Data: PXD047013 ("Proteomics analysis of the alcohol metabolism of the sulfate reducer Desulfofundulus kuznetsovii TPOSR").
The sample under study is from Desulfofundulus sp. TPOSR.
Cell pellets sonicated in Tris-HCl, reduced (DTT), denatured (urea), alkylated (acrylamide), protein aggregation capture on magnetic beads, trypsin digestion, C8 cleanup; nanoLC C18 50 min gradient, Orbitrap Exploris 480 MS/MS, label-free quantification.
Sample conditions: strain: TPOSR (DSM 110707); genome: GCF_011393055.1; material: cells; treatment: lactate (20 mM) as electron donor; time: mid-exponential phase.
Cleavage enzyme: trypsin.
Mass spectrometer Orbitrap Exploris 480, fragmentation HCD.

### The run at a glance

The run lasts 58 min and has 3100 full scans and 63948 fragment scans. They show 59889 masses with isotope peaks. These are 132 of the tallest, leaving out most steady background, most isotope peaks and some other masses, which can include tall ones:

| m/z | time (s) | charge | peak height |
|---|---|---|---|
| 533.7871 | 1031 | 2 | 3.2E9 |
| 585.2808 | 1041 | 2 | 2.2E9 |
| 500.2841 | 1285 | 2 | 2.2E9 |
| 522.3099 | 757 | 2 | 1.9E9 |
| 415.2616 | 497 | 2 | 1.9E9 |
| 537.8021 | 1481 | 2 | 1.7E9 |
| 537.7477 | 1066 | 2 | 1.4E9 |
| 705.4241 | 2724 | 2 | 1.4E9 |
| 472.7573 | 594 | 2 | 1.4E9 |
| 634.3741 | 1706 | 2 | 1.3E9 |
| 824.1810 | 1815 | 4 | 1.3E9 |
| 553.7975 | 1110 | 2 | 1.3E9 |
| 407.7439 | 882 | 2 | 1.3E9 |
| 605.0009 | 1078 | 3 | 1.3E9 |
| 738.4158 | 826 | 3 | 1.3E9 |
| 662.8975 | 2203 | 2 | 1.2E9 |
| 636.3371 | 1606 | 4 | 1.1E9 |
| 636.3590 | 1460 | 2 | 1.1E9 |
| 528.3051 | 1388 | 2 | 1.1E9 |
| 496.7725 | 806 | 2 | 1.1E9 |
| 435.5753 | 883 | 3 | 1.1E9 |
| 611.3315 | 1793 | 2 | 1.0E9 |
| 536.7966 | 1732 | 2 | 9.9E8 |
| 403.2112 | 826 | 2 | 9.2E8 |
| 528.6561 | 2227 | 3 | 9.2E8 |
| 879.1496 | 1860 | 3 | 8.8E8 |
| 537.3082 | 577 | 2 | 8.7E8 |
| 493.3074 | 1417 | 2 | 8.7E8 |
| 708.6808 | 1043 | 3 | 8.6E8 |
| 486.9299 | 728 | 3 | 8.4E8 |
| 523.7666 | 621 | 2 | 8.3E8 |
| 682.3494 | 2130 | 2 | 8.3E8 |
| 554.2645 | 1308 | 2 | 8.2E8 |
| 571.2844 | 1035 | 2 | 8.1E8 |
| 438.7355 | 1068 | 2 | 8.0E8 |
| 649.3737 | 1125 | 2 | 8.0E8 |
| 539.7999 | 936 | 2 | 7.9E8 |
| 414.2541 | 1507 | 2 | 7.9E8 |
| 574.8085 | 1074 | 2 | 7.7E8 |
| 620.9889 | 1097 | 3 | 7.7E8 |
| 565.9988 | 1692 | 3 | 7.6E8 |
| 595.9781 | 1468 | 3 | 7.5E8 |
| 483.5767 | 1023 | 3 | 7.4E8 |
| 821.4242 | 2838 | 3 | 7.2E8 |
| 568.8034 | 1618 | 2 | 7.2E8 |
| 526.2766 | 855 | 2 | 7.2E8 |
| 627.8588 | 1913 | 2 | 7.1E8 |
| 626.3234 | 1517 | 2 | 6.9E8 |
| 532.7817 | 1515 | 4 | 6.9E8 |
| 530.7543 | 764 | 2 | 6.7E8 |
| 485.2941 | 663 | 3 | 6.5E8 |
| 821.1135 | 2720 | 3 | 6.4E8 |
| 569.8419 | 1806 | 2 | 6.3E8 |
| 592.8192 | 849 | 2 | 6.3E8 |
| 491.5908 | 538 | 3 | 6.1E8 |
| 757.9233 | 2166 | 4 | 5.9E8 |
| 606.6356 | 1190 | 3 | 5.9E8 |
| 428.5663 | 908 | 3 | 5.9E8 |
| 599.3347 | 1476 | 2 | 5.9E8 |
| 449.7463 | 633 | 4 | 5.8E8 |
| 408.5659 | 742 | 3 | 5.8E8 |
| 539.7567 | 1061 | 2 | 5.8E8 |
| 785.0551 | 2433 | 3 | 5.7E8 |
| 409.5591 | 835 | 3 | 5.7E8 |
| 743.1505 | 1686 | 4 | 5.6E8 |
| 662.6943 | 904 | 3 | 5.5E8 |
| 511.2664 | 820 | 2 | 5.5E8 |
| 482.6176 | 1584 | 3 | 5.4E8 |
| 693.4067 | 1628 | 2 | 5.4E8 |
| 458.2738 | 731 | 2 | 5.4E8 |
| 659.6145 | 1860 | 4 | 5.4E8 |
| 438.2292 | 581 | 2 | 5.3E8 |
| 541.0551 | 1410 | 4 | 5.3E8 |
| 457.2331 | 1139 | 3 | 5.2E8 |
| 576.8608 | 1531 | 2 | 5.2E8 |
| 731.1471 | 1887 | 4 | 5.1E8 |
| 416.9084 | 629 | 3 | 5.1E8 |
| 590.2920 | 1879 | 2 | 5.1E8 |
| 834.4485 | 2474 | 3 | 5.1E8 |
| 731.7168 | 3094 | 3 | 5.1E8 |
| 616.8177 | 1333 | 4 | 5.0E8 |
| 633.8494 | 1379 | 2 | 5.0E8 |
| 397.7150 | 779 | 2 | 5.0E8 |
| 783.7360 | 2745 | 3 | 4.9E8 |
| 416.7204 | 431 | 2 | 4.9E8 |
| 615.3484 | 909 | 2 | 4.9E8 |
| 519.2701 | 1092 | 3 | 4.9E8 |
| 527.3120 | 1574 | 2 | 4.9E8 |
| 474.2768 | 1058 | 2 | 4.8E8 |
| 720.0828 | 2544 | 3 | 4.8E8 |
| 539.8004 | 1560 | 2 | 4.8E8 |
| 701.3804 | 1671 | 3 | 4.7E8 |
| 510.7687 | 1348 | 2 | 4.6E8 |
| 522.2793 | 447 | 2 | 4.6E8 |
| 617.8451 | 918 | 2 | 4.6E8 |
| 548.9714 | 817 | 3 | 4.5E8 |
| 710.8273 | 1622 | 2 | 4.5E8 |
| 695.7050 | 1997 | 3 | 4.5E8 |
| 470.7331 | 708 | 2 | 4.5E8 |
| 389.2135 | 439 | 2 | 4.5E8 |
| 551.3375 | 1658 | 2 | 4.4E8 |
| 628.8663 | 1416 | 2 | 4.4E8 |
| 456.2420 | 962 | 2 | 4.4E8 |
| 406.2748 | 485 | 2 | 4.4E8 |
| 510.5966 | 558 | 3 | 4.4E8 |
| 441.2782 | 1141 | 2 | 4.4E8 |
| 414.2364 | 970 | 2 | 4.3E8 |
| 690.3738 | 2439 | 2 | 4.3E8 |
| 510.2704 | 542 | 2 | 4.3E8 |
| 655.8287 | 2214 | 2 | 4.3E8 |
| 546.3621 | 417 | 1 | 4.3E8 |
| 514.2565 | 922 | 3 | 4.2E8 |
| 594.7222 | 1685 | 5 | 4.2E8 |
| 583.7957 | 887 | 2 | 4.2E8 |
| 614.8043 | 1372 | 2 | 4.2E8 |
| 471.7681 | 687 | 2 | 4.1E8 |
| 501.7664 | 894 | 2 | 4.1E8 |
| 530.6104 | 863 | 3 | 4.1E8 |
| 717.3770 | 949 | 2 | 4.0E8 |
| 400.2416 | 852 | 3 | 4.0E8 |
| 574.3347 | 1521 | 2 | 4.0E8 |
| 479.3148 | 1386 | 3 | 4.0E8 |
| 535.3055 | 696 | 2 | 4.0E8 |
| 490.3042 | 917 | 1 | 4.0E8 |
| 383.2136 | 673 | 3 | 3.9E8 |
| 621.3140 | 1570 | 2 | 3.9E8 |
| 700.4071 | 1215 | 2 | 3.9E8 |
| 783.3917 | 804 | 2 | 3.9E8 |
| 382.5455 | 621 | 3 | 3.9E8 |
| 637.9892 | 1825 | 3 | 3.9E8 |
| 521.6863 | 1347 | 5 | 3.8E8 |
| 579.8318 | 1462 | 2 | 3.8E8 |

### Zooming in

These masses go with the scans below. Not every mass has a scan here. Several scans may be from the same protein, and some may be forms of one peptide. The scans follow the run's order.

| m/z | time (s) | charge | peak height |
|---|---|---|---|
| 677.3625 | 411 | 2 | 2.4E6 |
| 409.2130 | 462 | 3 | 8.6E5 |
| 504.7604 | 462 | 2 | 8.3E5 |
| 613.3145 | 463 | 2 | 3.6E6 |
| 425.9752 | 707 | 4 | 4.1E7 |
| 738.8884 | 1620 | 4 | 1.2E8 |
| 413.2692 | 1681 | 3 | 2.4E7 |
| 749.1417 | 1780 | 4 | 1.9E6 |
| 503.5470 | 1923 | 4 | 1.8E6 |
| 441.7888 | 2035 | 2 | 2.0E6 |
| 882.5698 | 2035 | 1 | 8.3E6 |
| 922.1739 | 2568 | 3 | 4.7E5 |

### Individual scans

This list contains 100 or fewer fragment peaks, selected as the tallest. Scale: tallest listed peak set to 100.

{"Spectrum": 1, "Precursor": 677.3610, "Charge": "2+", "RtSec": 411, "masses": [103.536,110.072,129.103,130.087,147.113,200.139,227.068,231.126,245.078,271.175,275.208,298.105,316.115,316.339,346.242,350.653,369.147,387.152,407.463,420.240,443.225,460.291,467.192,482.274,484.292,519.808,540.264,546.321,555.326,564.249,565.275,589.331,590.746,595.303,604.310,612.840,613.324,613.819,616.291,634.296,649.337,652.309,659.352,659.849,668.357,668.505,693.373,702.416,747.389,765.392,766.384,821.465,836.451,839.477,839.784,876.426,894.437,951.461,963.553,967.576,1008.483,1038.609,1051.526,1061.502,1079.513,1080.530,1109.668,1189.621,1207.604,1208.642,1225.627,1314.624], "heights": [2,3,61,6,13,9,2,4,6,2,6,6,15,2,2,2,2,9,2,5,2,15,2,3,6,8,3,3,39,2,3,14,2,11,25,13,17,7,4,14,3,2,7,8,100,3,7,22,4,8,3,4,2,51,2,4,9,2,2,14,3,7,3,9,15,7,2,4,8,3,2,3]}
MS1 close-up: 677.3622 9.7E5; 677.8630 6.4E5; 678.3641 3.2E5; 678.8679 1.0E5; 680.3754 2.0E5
Putative peptide: EDAAKHLEGGAKK (99%)
Explained peaks: 110.072 is immonium H; 129.103 is y1-H2O; 130.087 is y1-NH3; 147.113 is y1; 200.139 is internal-AK; 227.068 is b2-H2O; 245.078 is b2; 271.175 is internal-AAK; 275.208 is y2; 298.105 is b3-H2O; 316.115 is b3; 346.242 is y3; 369.147 is b4-H2O; 387.152 is b4; 420.240 is y8(2+); 460.291 is y5; 484.292 is y9(2+); 519.808 is y10(2+); 540.264 is b11(2+); 546.321 is y11-H2O(2+); 555.326 is y11(2+); 589.331 is y6; 595.303 is b12-H2O(2+); 604.310 is b12(2+); 612.840 is y12(2+); 634.296 is b6-H2O; 652.309 is b6; 668.357 is parent-H2O(2+); 702.416 is y7; 747.389 is b7-H2O; 765.392 is b7; 821.465 is y8-H2O; 839.477 is y8; 876.426 is b8-H2O; 894.437 is b8; 951.461 is b9; 967.576 is y9; 1008.483 is b10; 1038.609 is y10; 1051.526 is a11; 1061.502 is b11-H2O; 1079.513 is b11; 1207.604 is b12

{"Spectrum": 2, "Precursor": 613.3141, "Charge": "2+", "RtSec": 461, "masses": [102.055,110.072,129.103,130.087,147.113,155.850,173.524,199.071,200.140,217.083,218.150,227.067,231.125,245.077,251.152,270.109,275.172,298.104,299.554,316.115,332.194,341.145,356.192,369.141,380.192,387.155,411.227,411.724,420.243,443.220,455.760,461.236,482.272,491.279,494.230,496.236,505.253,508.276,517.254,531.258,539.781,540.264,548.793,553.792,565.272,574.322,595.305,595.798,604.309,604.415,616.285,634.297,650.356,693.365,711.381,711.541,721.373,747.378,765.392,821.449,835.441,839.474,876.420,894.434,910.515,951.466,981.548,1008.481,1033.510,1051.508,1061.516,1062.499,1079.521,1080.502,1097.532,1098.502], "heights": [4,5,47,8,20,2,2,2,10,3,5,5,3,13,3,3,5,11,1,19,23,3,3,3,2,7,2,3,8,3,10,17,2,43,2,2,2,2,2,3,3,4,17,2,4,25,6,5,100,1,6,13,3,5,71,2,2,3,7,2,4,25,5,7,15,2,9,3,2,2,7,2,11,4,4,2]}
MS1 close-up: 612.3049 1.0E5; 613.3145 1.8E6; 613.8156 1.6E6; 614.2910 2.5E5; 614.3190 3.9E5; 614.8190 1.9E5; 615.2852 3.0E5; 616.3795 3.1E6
Relative to scan 1, this peptide measures about 128.09 Da lighter. Shared peaks include that scan's b4, b7, b8, b9, b10, b11, b11(2+) and y1. Moved by the same mass: that scan's y3 to 218.150 (y2 here), y5 to 332.194 (y4 here), y6 to 461.236 (y5 here), y7 to 574.322 (y6 here), y8 to 711.381 (y7 here).
Putative peptide: EDAAKHLEGGAK (99%)
Explained peaks: 102.055 is a1; 110.072 is immonium H; 129.103 is y1-H2O; 130.087 is y1-NH3; 147.113 is y1; 200.140 is y2-H2O; 217.083 is a2; 218.150 is y2; 227.067 is b2-H2O; 245.077 is b2; 251.152 is internal-HL; 275.172 is y3; 298.104 is b3-H2O; 316.115 is b3; 332.194 is y4; 356.192 is y7(2+); 369.141 is b4-H2O; 380.192 is internal-HLE; 387.155 is b4; 411.724 is y8-NH3(2+); 420.243 is y8(2+); 443.220 is y5-H2O; 455.760 is y9(2+); 461.236 is y5; 482.272 is y10-H2O(2+); 491.279 is y10(2+); 496.236 is b10-NH3(2+); 531.258 is b11-H2O(2+); 539.781 is y11-H2O(2+); 540.264 is b11(2+); 548.793 is y11(2+); 574.322 is y6; 604.309 is parent-H2O(2+); 634.297 is b6-H2O; 693.365 is y7-H2O; 711.381 is y7; 747.378 is b7-H2O; 765.392 is b7; 839.474 is y8; 876.420 is b8-H2O; 894.434 is b8; 910.515 is y9; 951.466 is b9; 981.548 is y10; 1008.481 is b10; 1061.516 is b11-H2O; 1062.499 is b11-NH3; 1079.521 is b11

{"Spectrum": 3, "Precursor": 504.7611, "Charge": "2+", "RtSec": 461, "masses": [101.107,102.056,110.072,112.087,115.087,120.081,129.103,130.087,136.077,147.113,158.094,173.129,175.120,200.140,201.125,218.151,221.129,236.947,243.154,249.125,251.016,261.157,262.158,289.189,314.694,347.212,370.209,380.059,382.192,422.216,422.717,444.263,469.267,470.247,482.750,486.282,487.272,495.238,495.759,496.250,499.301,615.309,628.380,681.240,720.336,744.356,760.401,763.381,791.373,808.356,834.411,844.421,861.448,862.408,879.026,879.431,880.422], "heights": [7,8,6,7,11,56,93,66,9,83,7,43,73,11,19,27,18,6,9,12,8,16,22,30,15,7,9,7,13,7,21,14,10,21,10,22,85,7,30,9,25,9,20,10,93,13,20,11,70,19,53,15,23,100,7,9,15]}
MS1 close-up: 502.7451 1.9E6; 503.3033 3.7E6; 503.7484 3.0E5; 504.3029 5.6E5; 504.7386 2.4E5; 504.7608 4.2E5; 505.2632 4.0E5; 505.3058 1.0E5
Putative peptide: FTAREDAAK (99%)
Explained peaks: 101.107 is immonium K; 102.056 is immonium E; 112.087 is immonium R-NH3; 120.081 is immonium F; 129.103 is y1-H2O; 130.087 is y1-NH3; 147.113 is y1; 200.140 is y2-H2O; 201.125 is y2-NH3; 218.151 is y2; 221.129 is a2; 249.125 is b2; 289.189 is y3; 422.717 is y8-NH3(2+); 495.759 is parent-H2O(2+); 496.250 is parent-NH3(2+); 720.336 is b6; 760.401 is y7; 763.381 is a7; 791.373 is b7; 834.411 is a8; 844.421 is y8-NH3; 861.448 is y8; 862.408 is b8

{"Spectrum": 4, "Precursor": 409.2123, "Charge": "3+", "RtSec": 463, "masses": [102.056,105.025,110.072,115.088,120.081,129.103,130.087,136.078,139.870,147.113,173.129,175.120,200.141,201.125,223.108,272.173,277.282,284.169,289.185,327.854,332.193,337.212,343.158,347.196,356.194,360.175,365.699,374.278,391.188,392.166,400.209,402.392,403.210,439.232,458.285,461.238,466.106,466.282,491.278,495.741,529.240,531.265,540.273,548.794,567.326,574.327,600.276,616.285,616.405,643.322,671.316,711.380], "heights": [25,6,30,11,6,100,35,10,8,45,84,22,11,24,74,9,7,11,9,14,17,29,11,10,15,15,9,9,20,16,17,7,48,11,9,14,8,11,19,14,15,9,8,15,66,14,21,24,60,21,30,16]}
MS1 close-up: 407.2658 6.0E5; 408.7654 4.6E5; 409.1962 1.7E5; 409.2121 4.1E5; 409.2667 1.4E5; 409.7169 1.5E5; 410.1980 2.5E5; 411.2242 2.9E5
The same neutral mass as scan 2, in a different charge state and at about the same time. Shared peaks include scan 2's y1, y4, y5, y6, y7, y7(2+), y10(2+) and y11(2+).
Putative peptide: EDAAKHLEGGAK (99%)
Explained peaks: 102.056 is a1; 110.072 is immonium H; 129.103 is y1-H2O; 130.087 is y1-NH3; 147.113 is y1; 200.141 is y2-H2O; 201.125 is y2-NH3; 327.854 is y10(3+); 332.193 is y4; 356.194 is y7(2+); 403.210 is parent-H2O(3+); 461.238 is y5; 491.278 is y10(2+); 495.741 is b10-H2O(2+); 540.273 is y11-NH3(2+); 548.794 is y11(2+); 574.327 is y6; 711.380 is y7

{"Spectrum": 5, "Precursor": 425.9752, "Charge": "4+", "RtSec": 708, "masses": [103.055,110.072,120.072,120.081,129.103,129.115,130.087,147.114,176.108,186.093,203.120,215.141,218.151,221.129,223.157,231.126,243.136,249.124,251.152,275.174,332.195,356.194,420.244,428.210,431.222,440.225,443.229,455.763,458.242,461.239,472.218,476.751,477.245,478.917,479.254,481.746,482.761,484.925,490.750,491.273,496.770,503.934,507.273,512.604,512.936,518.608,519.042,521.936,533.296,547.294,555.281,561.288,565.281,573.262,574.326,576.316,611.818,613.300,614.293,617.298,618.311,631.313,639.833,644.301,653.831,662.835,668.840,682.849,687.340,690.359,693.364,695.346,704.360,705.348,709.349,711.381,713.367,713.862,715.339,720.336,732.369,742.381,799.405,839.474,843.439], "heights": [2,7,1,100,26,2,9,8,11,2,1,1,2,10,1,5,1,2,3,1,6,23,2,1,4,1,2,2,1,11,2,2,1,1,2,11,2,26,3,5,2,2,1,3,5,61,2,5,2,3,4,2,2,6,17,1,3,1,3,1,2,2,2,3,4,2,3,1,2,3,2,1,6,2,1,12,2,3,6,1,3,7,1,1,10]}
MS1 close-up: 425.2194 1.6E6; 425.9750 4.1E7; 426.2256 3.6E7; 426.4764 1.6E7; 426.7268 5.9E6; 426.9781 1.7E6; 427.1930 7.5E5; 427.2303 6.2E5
Against scan 4, the neutral mass is about 475.26 Da heavier. Recurring here: scan 4's y1, y4, y5, y6, y7, y7(2+) and y10(2+).
Putative peptide: FTAREDAAKHLEGGAK (99%)
Explained peaks: 110.072 is immonium H; 120.081 is immonium F; 129.103 is y1-H2O; 129.115 is immonium R; 130.087 is y1-NH3; 147.114 is y1; 215.141 is internal-LE-CO; 218.151 is y2; 221.129 is a2; 223.157 is internal-HL-CO; 231.126 is y5(2+); 243.136 is internal-LE; 249.124 is b2; 251.152 is internal-HL; 275.174 is y3; 332.195 is y4; 356.194 is y7(2+); 420.244 is y8(2+); 443.229 is y5-H2O; 455.763 is y9(2+); 458.242 is internal-TARE; 461.239 is y5; 472.218 is internal-ARED; 482.761 is y10-NH3(2+); 484.925 is y14(3+); 491.273 is y10(2+); 518.608 is y15(3+); 555.281 is b10-H2O(2+); 574.326 is y6; 611.818 is b11-H2O(2+); 682.849 is y13-NH3(2+); 693.364 is y7-H2O; 705.348 is b13-NH3(2+); 711.381 is y7; 713.862 is b13(2+); 720.336 is b6; 742.381 is b14(2+); 839.474 is y8

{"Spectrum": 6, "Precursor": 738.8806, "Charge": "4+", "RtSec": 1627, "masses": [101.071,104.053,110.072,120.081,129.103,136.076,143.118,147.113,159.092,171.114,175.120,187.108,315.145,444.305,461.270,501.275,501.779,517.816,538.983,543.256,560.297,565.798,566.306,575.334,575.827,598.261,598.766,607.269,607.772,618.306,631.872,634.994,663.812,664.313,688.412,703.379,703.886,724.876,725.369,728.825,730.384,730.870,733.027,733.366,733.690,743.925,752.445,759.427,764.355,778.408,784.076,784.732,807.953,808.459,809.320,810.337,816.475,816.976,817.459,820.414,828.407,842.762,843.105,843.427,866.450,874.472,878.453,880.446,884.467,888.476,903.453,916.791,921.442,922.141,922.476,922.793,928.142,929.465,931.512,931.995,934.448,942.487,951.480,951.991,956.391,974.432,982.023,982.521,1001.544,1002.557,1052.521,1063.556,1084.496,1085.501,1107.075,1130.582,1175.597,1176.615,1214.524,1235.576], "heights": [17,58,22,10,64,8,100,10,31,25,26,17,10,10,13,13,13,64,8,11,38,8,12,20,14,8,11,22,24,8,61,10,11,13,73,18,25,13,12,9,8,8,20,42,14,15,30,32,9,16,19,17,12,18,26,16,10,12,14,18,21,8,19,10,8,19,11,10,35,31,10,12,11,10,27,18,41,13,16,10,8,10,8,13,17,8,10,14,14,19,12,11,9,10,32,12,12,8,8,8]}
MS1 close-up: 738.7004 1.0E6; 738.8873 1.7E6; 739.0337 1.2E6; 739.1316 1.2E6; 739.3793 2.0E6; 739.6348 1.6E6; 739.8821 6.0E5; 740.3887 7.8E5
Putative peptide: GLMTTVHSYTNDQ(+0.98)QILDLPHKDLRR (45%); GLMTTVHSYTN(+0.98)DQQILDLPHKDLRR (45%)
The doubt is over which residue is modified.
Explained peaks, assuming the first: 101.071 is immonium Q; 104.053 is immonium M; 110.072 is immonium H; 136.076 is immonium Y; 143.118 is a2; 171.114 is b2; 175.120 is y1; 444.305 is y3; 461.270 is y7(2+); 517.816 is y8(2+); 575.334 is y9(2+); 631.872 is y10(2+); 688.412 is y11(2+); 743.925 is y12-NH3(2+); 752.445 is y12(2+); 784.076 is y19(3+); 807.953 is y13-H2O(2+); 808.459 is y13-NH3(2+); 816.976 is y13(2+); 874.472 is y14(2+); 884.467 is y22(3+); 928.142 is y23(3+); 931.512 is y15(2+); 982.023 is y16(2+); 982.521 is y16(2+)+i; 1063.556 is y17(2+); 1107.075 is y18(2+); 1175.597 is y19(2+)

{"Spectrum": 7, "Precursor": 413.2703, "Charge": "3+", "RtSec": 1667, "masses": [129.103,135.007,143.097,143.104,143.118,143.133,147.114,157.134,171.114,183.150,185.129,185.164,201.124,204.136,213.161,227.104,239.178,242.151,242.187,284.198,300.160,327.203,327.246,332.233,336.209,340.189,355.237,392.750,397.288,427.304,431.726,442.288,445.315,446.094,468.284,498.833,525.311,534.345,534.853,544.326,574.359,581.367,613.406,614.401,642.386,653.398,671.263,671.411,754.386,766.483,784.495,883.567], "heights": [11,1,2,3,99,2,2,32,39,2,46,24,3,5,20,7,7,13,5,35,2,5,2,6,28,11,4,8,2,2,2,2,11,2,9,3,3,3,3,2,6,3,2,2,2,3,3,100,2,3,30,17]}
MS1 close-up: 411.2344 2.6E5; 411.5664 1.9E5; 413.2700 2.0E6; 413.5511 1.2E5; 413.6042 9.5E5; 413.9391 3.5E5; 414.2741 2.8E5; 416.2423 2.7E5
Putative peptide: AVALVLPELKGK (99%)
Explained peaks: 129.103 is y1-H2O; 143.118 is a2; 147.114 is y1; 157.134 is internal-AL-CO; 171.114 is b2; 185.129 is internal-AL; 185.164 is internal-LV-CO; 204.136 is y2; 213.161 is internal-LV; 227.104 is internal-PE; 242.151 is b3; 242.187 is internal-LK; 284.198 is internal-VAL; 327.203 is y6-H2O(2+); 332.233 is y3; 336.209 is y6(2+); 340.189 is internal-LPE; 355.237 is b4; 392.750 is y7(2+); 427.304 is y4-H2O; 442.288 is y8(2+); 445.315 is y4; 468.284 is internal-PELK; 498.833 is y9(2+); 534.345 is y10(2+); 574.359 is y5; 653.398 is y6-H2O; 671.411 is y6; 766.483 is y7-H2O; 784.495 is y7; 883.567 is y8

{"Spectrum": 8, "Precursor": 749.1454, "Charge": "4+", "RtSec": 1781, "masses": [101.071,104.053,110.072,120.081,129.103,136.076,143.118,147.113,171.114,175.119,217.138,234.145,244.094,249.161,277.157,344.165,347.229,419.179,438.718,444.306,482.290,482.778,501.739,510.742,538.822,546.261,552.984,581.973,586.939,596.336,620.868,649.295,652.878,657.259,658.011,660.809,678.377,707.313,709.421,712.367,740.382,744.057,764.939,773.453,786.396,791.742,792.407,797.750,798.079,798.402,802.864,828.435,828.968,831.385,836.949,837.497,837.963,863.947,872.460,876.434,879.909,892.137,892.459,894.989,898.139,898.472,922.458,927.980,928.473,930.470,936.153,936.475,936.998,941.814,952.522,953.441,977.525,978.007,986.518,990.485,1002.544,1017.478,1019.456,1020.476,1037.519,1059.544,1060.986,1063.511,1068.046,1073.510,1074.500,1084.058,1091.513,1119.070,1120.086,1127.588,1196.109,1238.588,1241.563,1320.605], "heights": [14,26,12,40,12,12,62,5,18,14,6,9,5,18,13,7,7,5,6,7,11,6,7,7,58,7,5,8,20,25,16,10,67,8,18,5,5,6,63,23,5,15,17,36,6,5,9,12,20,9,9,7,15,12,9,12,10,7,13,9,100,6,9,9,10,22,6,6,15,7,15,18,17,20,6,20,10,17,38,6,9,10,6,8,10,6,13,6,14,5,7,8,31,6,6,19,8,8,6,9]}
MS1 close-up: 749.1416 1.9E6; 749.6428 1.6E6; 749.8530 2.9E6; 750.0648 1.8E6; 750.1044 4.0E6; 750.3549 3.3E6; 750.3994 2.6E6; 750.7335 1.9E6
Putative peptide: GLMTTVHSYTNDQQILDLPHK(+42.01)DLRR (90%)
Explained peaks: 101.071 is immonium Q; 104.053 is immonium M; 110.072 is immonium H; 136.076 is immonium Y; 143.118 is a2; 171.114 is b2; 175.119 is y1; 244.094 is internal-DQ; 444.306 is y3; 538.822 is y8(2+); 546.261 is b10(2+); 596.336 is y9(2+); 652.878 is y10(2+); 660.809 is b12(2+); 709.421 is y11(2+); 740.382 is b7; 764.939 is y12-NH3(2+); 773.453 is y12(2+); 797.750 is y19(3+); 798.079 is y19(3+)+i; 828.968 is y13-NH3(2+); 894.989 is y14(2+); 898.139 is y22(3+); 898.472 is y22(3+)+i; 941.814 is y23(3+); 990.485 is b9; 1002.544 is y16(2+); 1073.510 is b10-H2O; 1084.058 is y17(2+); 1091.513 is b10; 1119.070 is y18-NH3(2+); 1127.588 is y18(2+); 1196.109 is y19(2+); 1320.605 is b12
Apparently also in the isolation window: AYREEVQSGAFPGPEHGFDMSEEVLSK (4+), giving 147.113 is y1; 234.145 is y2; 347.229 is y3; 649.295 is b5; 922.458 is y8; 1020.476 is b9; 1238.588 is b11

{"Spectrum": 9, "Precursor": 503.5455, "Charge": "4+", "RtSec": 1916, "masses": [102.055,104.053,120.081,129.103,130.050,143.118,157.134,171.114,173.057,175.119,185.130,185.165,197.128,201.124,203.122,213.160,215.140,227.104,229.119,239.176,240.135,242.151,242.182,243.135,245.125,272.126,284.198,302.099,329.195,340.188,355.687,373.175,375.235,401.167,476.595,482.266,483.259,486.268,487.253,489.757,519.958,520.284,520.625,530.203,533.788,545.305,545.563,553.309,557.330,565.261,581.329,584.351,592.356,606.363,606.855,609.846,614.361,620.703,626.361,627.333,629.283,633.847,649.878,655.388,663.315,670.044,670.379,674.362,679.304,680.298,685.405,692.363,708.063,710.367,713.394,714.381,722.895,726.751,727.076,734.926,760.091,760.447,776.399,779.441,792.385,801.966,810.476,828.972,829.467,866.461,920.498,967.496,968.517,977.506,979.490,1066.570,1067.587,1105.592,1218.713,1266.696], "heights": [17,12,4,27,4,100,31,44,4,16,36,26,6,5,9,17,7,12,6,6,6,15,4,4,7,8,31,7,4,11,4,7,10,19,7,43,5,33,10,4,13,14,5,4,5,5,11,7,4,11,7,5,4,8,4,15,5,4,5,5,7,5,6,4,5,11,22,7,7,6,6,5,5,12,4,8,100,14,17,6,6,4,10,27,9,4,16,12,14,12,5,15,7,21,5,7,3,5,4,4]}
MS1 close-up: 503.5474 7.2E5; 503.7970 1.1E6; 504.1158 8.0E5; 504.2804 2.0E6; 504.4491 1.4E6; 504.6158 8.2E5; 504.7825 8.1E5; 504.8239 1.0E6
Against scan 7, this peptide measures about 773.36 Da heavier. Recurring here: scan 7's b2 and b3. Moved by the same mass, divided by the ion's charge: scan 7's y2 to 977.506 (y9 here), y3 to 1105.592 (y10 here), y6(2+) to 722.895 (y13(2+) here), y7(2+) to 779.441 (y14(2+) here), y8(2+) to 828.972 (y15(2+) here).
Putative peptide: AVALVLPELKGKLNGMAMR (99%)
Explained peaks: 102.055 is immonium E; 104.053 is immonium M; 143.118 is a2; 171.114 is b2; 175.119 is y1; 242.151 is b3; 284.198 is internal-VAL; 340.188 is internal-LPE; 482.266 is y13(3+); 519.958 is y14(3+); 553.309 is y10(2+); 565.261 is y5; 609.846 is y11(2+); 614.361 is y17(3+); 674.362 is y12(2+); 679.304 is y6; 714.381 is y13-NH3(2+); 722.895 is y13(2+); 779.441 is y14(2+); 792.385 is y7; 828.972 is y15(2+); 829.467 is y15(2+)+i; 977.506 is y9; 1105.592 is y10

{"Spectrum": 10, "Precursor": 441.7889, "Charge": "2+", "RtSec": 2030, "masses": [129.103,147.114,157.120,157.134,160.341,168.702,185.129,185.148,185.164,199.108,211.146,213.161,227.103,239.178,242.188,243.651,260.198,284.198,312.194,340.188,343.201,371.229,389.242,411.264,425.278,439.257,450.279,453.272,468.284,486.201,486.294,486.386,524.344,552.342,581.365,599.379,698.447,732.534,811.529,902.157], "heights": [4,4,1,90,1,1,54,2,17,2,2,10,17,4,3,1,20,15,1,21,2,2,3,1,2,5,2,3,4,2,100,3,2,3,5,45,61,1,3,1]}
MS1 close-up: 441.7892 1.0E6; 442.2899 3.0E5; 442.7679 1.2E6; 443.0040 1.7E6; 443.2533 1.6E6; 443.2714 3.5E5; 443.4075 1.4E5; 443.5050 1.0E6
Putative peptide: ALVLPELK (99%)
Explained peaks: 129.103 is y1-H2O; 147.114 is y1; 157.134 is a2; 185.129 is b2; 185.164 is internal-LV-CO; 199.108 is internal-PE-CO; 211.146 is internal-LP; 213.161 is internal-LV; 227.103 is internal-PE; 242.188 is y2-H2O; 243.651 is y4(2+); 260.198 is y2; 284.198 is b3; 340.188 is internal-LPE; 371.229 is y3-H2O; 389.242 is y3; 439.257 is internal-VLPE; 453.272 is internal-LPEL; 468.284 is y4-H2O; 486.294 is y4; 581.365 is y5-H2O; 599.379 is y5; 698.447 is y6; 811.529 is y7

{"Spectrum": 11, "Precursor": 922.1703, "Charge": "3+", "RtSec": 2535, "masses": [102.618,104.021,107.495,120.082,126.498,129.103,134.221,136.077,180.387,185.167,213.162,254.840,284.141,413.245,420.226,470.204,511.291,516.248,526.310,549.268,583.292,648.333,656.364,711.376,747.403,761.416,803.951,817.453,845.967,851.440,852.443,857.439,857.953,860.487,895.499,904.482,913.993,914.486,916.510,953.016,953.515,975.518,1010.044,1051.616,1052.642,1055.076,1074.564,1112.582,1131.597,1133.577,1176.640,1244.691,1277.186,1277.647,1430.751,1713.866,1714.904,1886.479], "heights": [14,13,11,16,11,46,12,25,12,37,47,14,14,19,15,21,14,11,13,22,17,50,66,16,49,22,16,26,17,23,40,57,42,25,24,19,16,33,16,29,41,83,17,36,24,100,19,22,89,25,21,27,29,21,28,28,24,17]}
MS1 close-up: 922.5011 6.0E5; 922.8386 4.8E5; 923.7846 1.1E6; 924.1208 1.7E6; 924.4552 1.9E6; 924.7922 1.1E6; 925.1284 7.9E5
Putative peptide: VLAEKDPGKLPWGELGVDIVVESTGR (99%)
Explained peaks: 185.167 is a2; 213.162 is b2; 284.141 is internal-PW; 413.245 is b4; 420.226 is y4; 470.204 is internal-PWGE; 526.310 is b10(2+); 549.268 is y5; 583.292 is internal-PWGEL; 648.333 is y6; 656.364 is b6; 747.403 is y7; 817.453 is b15(2+); 845.967 is b16(2+); 857.439 is y16(2+); 860.487 is y8; 895.499 is b17(2+); 913.993 is y17(2+); 916.510 is parent-NH3(3+); 953.016 is b18(2+); 953.515 is b18(2+)+i; 975.518 is y9; 1051.616 is b10; 1055.076 is y20(2+); 1074.564 is y10; 1112.582 is y21(2+); 1131.597 is y11; 1176.640 is y22(2+); 1244.691 is y12; 1430.751 is y14; 1713.866 is y16

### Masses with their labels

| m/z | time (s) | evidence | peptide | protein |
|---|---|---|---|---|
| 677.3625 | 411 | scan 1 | EDAAKHLEGGAKK | Glyceraldehyde-3-phosphate dehydrogenase (A0A1M6DLS5) |
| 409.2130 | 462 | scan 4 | EDAAKHLEGGAK | Glyceraldehyde-3-phosphate dehydrogenase (A0A1M6DLS5) |
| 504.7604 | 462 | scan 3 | FTAREDAAK | Glyceraldehyde-3-phosphate dehydrogenase (A0A1M6DLS5) |
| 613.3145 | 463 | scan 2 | EDAAKHLEGGAK | Glyceraldehyde-3-phosphate dehydrogenase (A0A1M6DLS5) |
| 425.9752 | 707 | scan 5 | FTAREDAAKHLEGGAK | Glyceraldehyde-3-phosphate dehydrogenase (A0A1M6DLS5) |
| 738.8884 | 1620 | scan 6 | GLMTTVHSYTNDQ(+0.98)QILDLPHKDLRR (site uncertain) | Glyceraldehyde-3-phosphate dehydrogenase (A0A1M6DLS5) |
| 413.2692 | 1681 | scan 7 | AVALVLPELKGK | a variant or close relative of Glyceraldehyde-3-phosphate dehydrogenase (A0A1M6DLS5) |
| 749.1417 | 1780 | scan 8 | GLMTTVHSYTNDQQILDLPHK(+42.01)DLRR | Glyceraldehyde-3-phosphate dehydrogenase (A0A1M6DLS5) |
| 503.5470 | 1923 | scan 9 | AVALVLPELKGKLNGMAMR | a variant or close relative of Glyceraldehyde-3-phosphate dehydrogenase (A0A1M6DLS5) |
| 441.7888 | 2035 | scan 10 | ALVLPELK | a variant or close relative of Glyceraldehyde-3-phosphate dehydrogenase (A0A1M6DLS5) |
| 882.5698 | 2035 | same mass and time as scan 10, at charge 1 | ALVLPELK | a variant or close relative of Glyceraldehyde-3-phosphate dehydrogenase (A0A1M6DLS5) |
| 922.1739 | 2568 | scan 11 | VLAEKDPGKLPWGELGVDIVVESTGR | Glyceraldehyde-3-phosphate dehydrogenase (A0A1M6DLS5) |

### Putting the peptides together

- Scans 1, 2, 3, 4, 5, 6, 7, 8, 9, 10 and 11: 9 peptides of Glyceraldehyde-3-phosphate dehydrogenase (SAMN02745219_00963, A0A1M6DLS5, Desulfofundulus thermosubterraneus) or of its close relatives.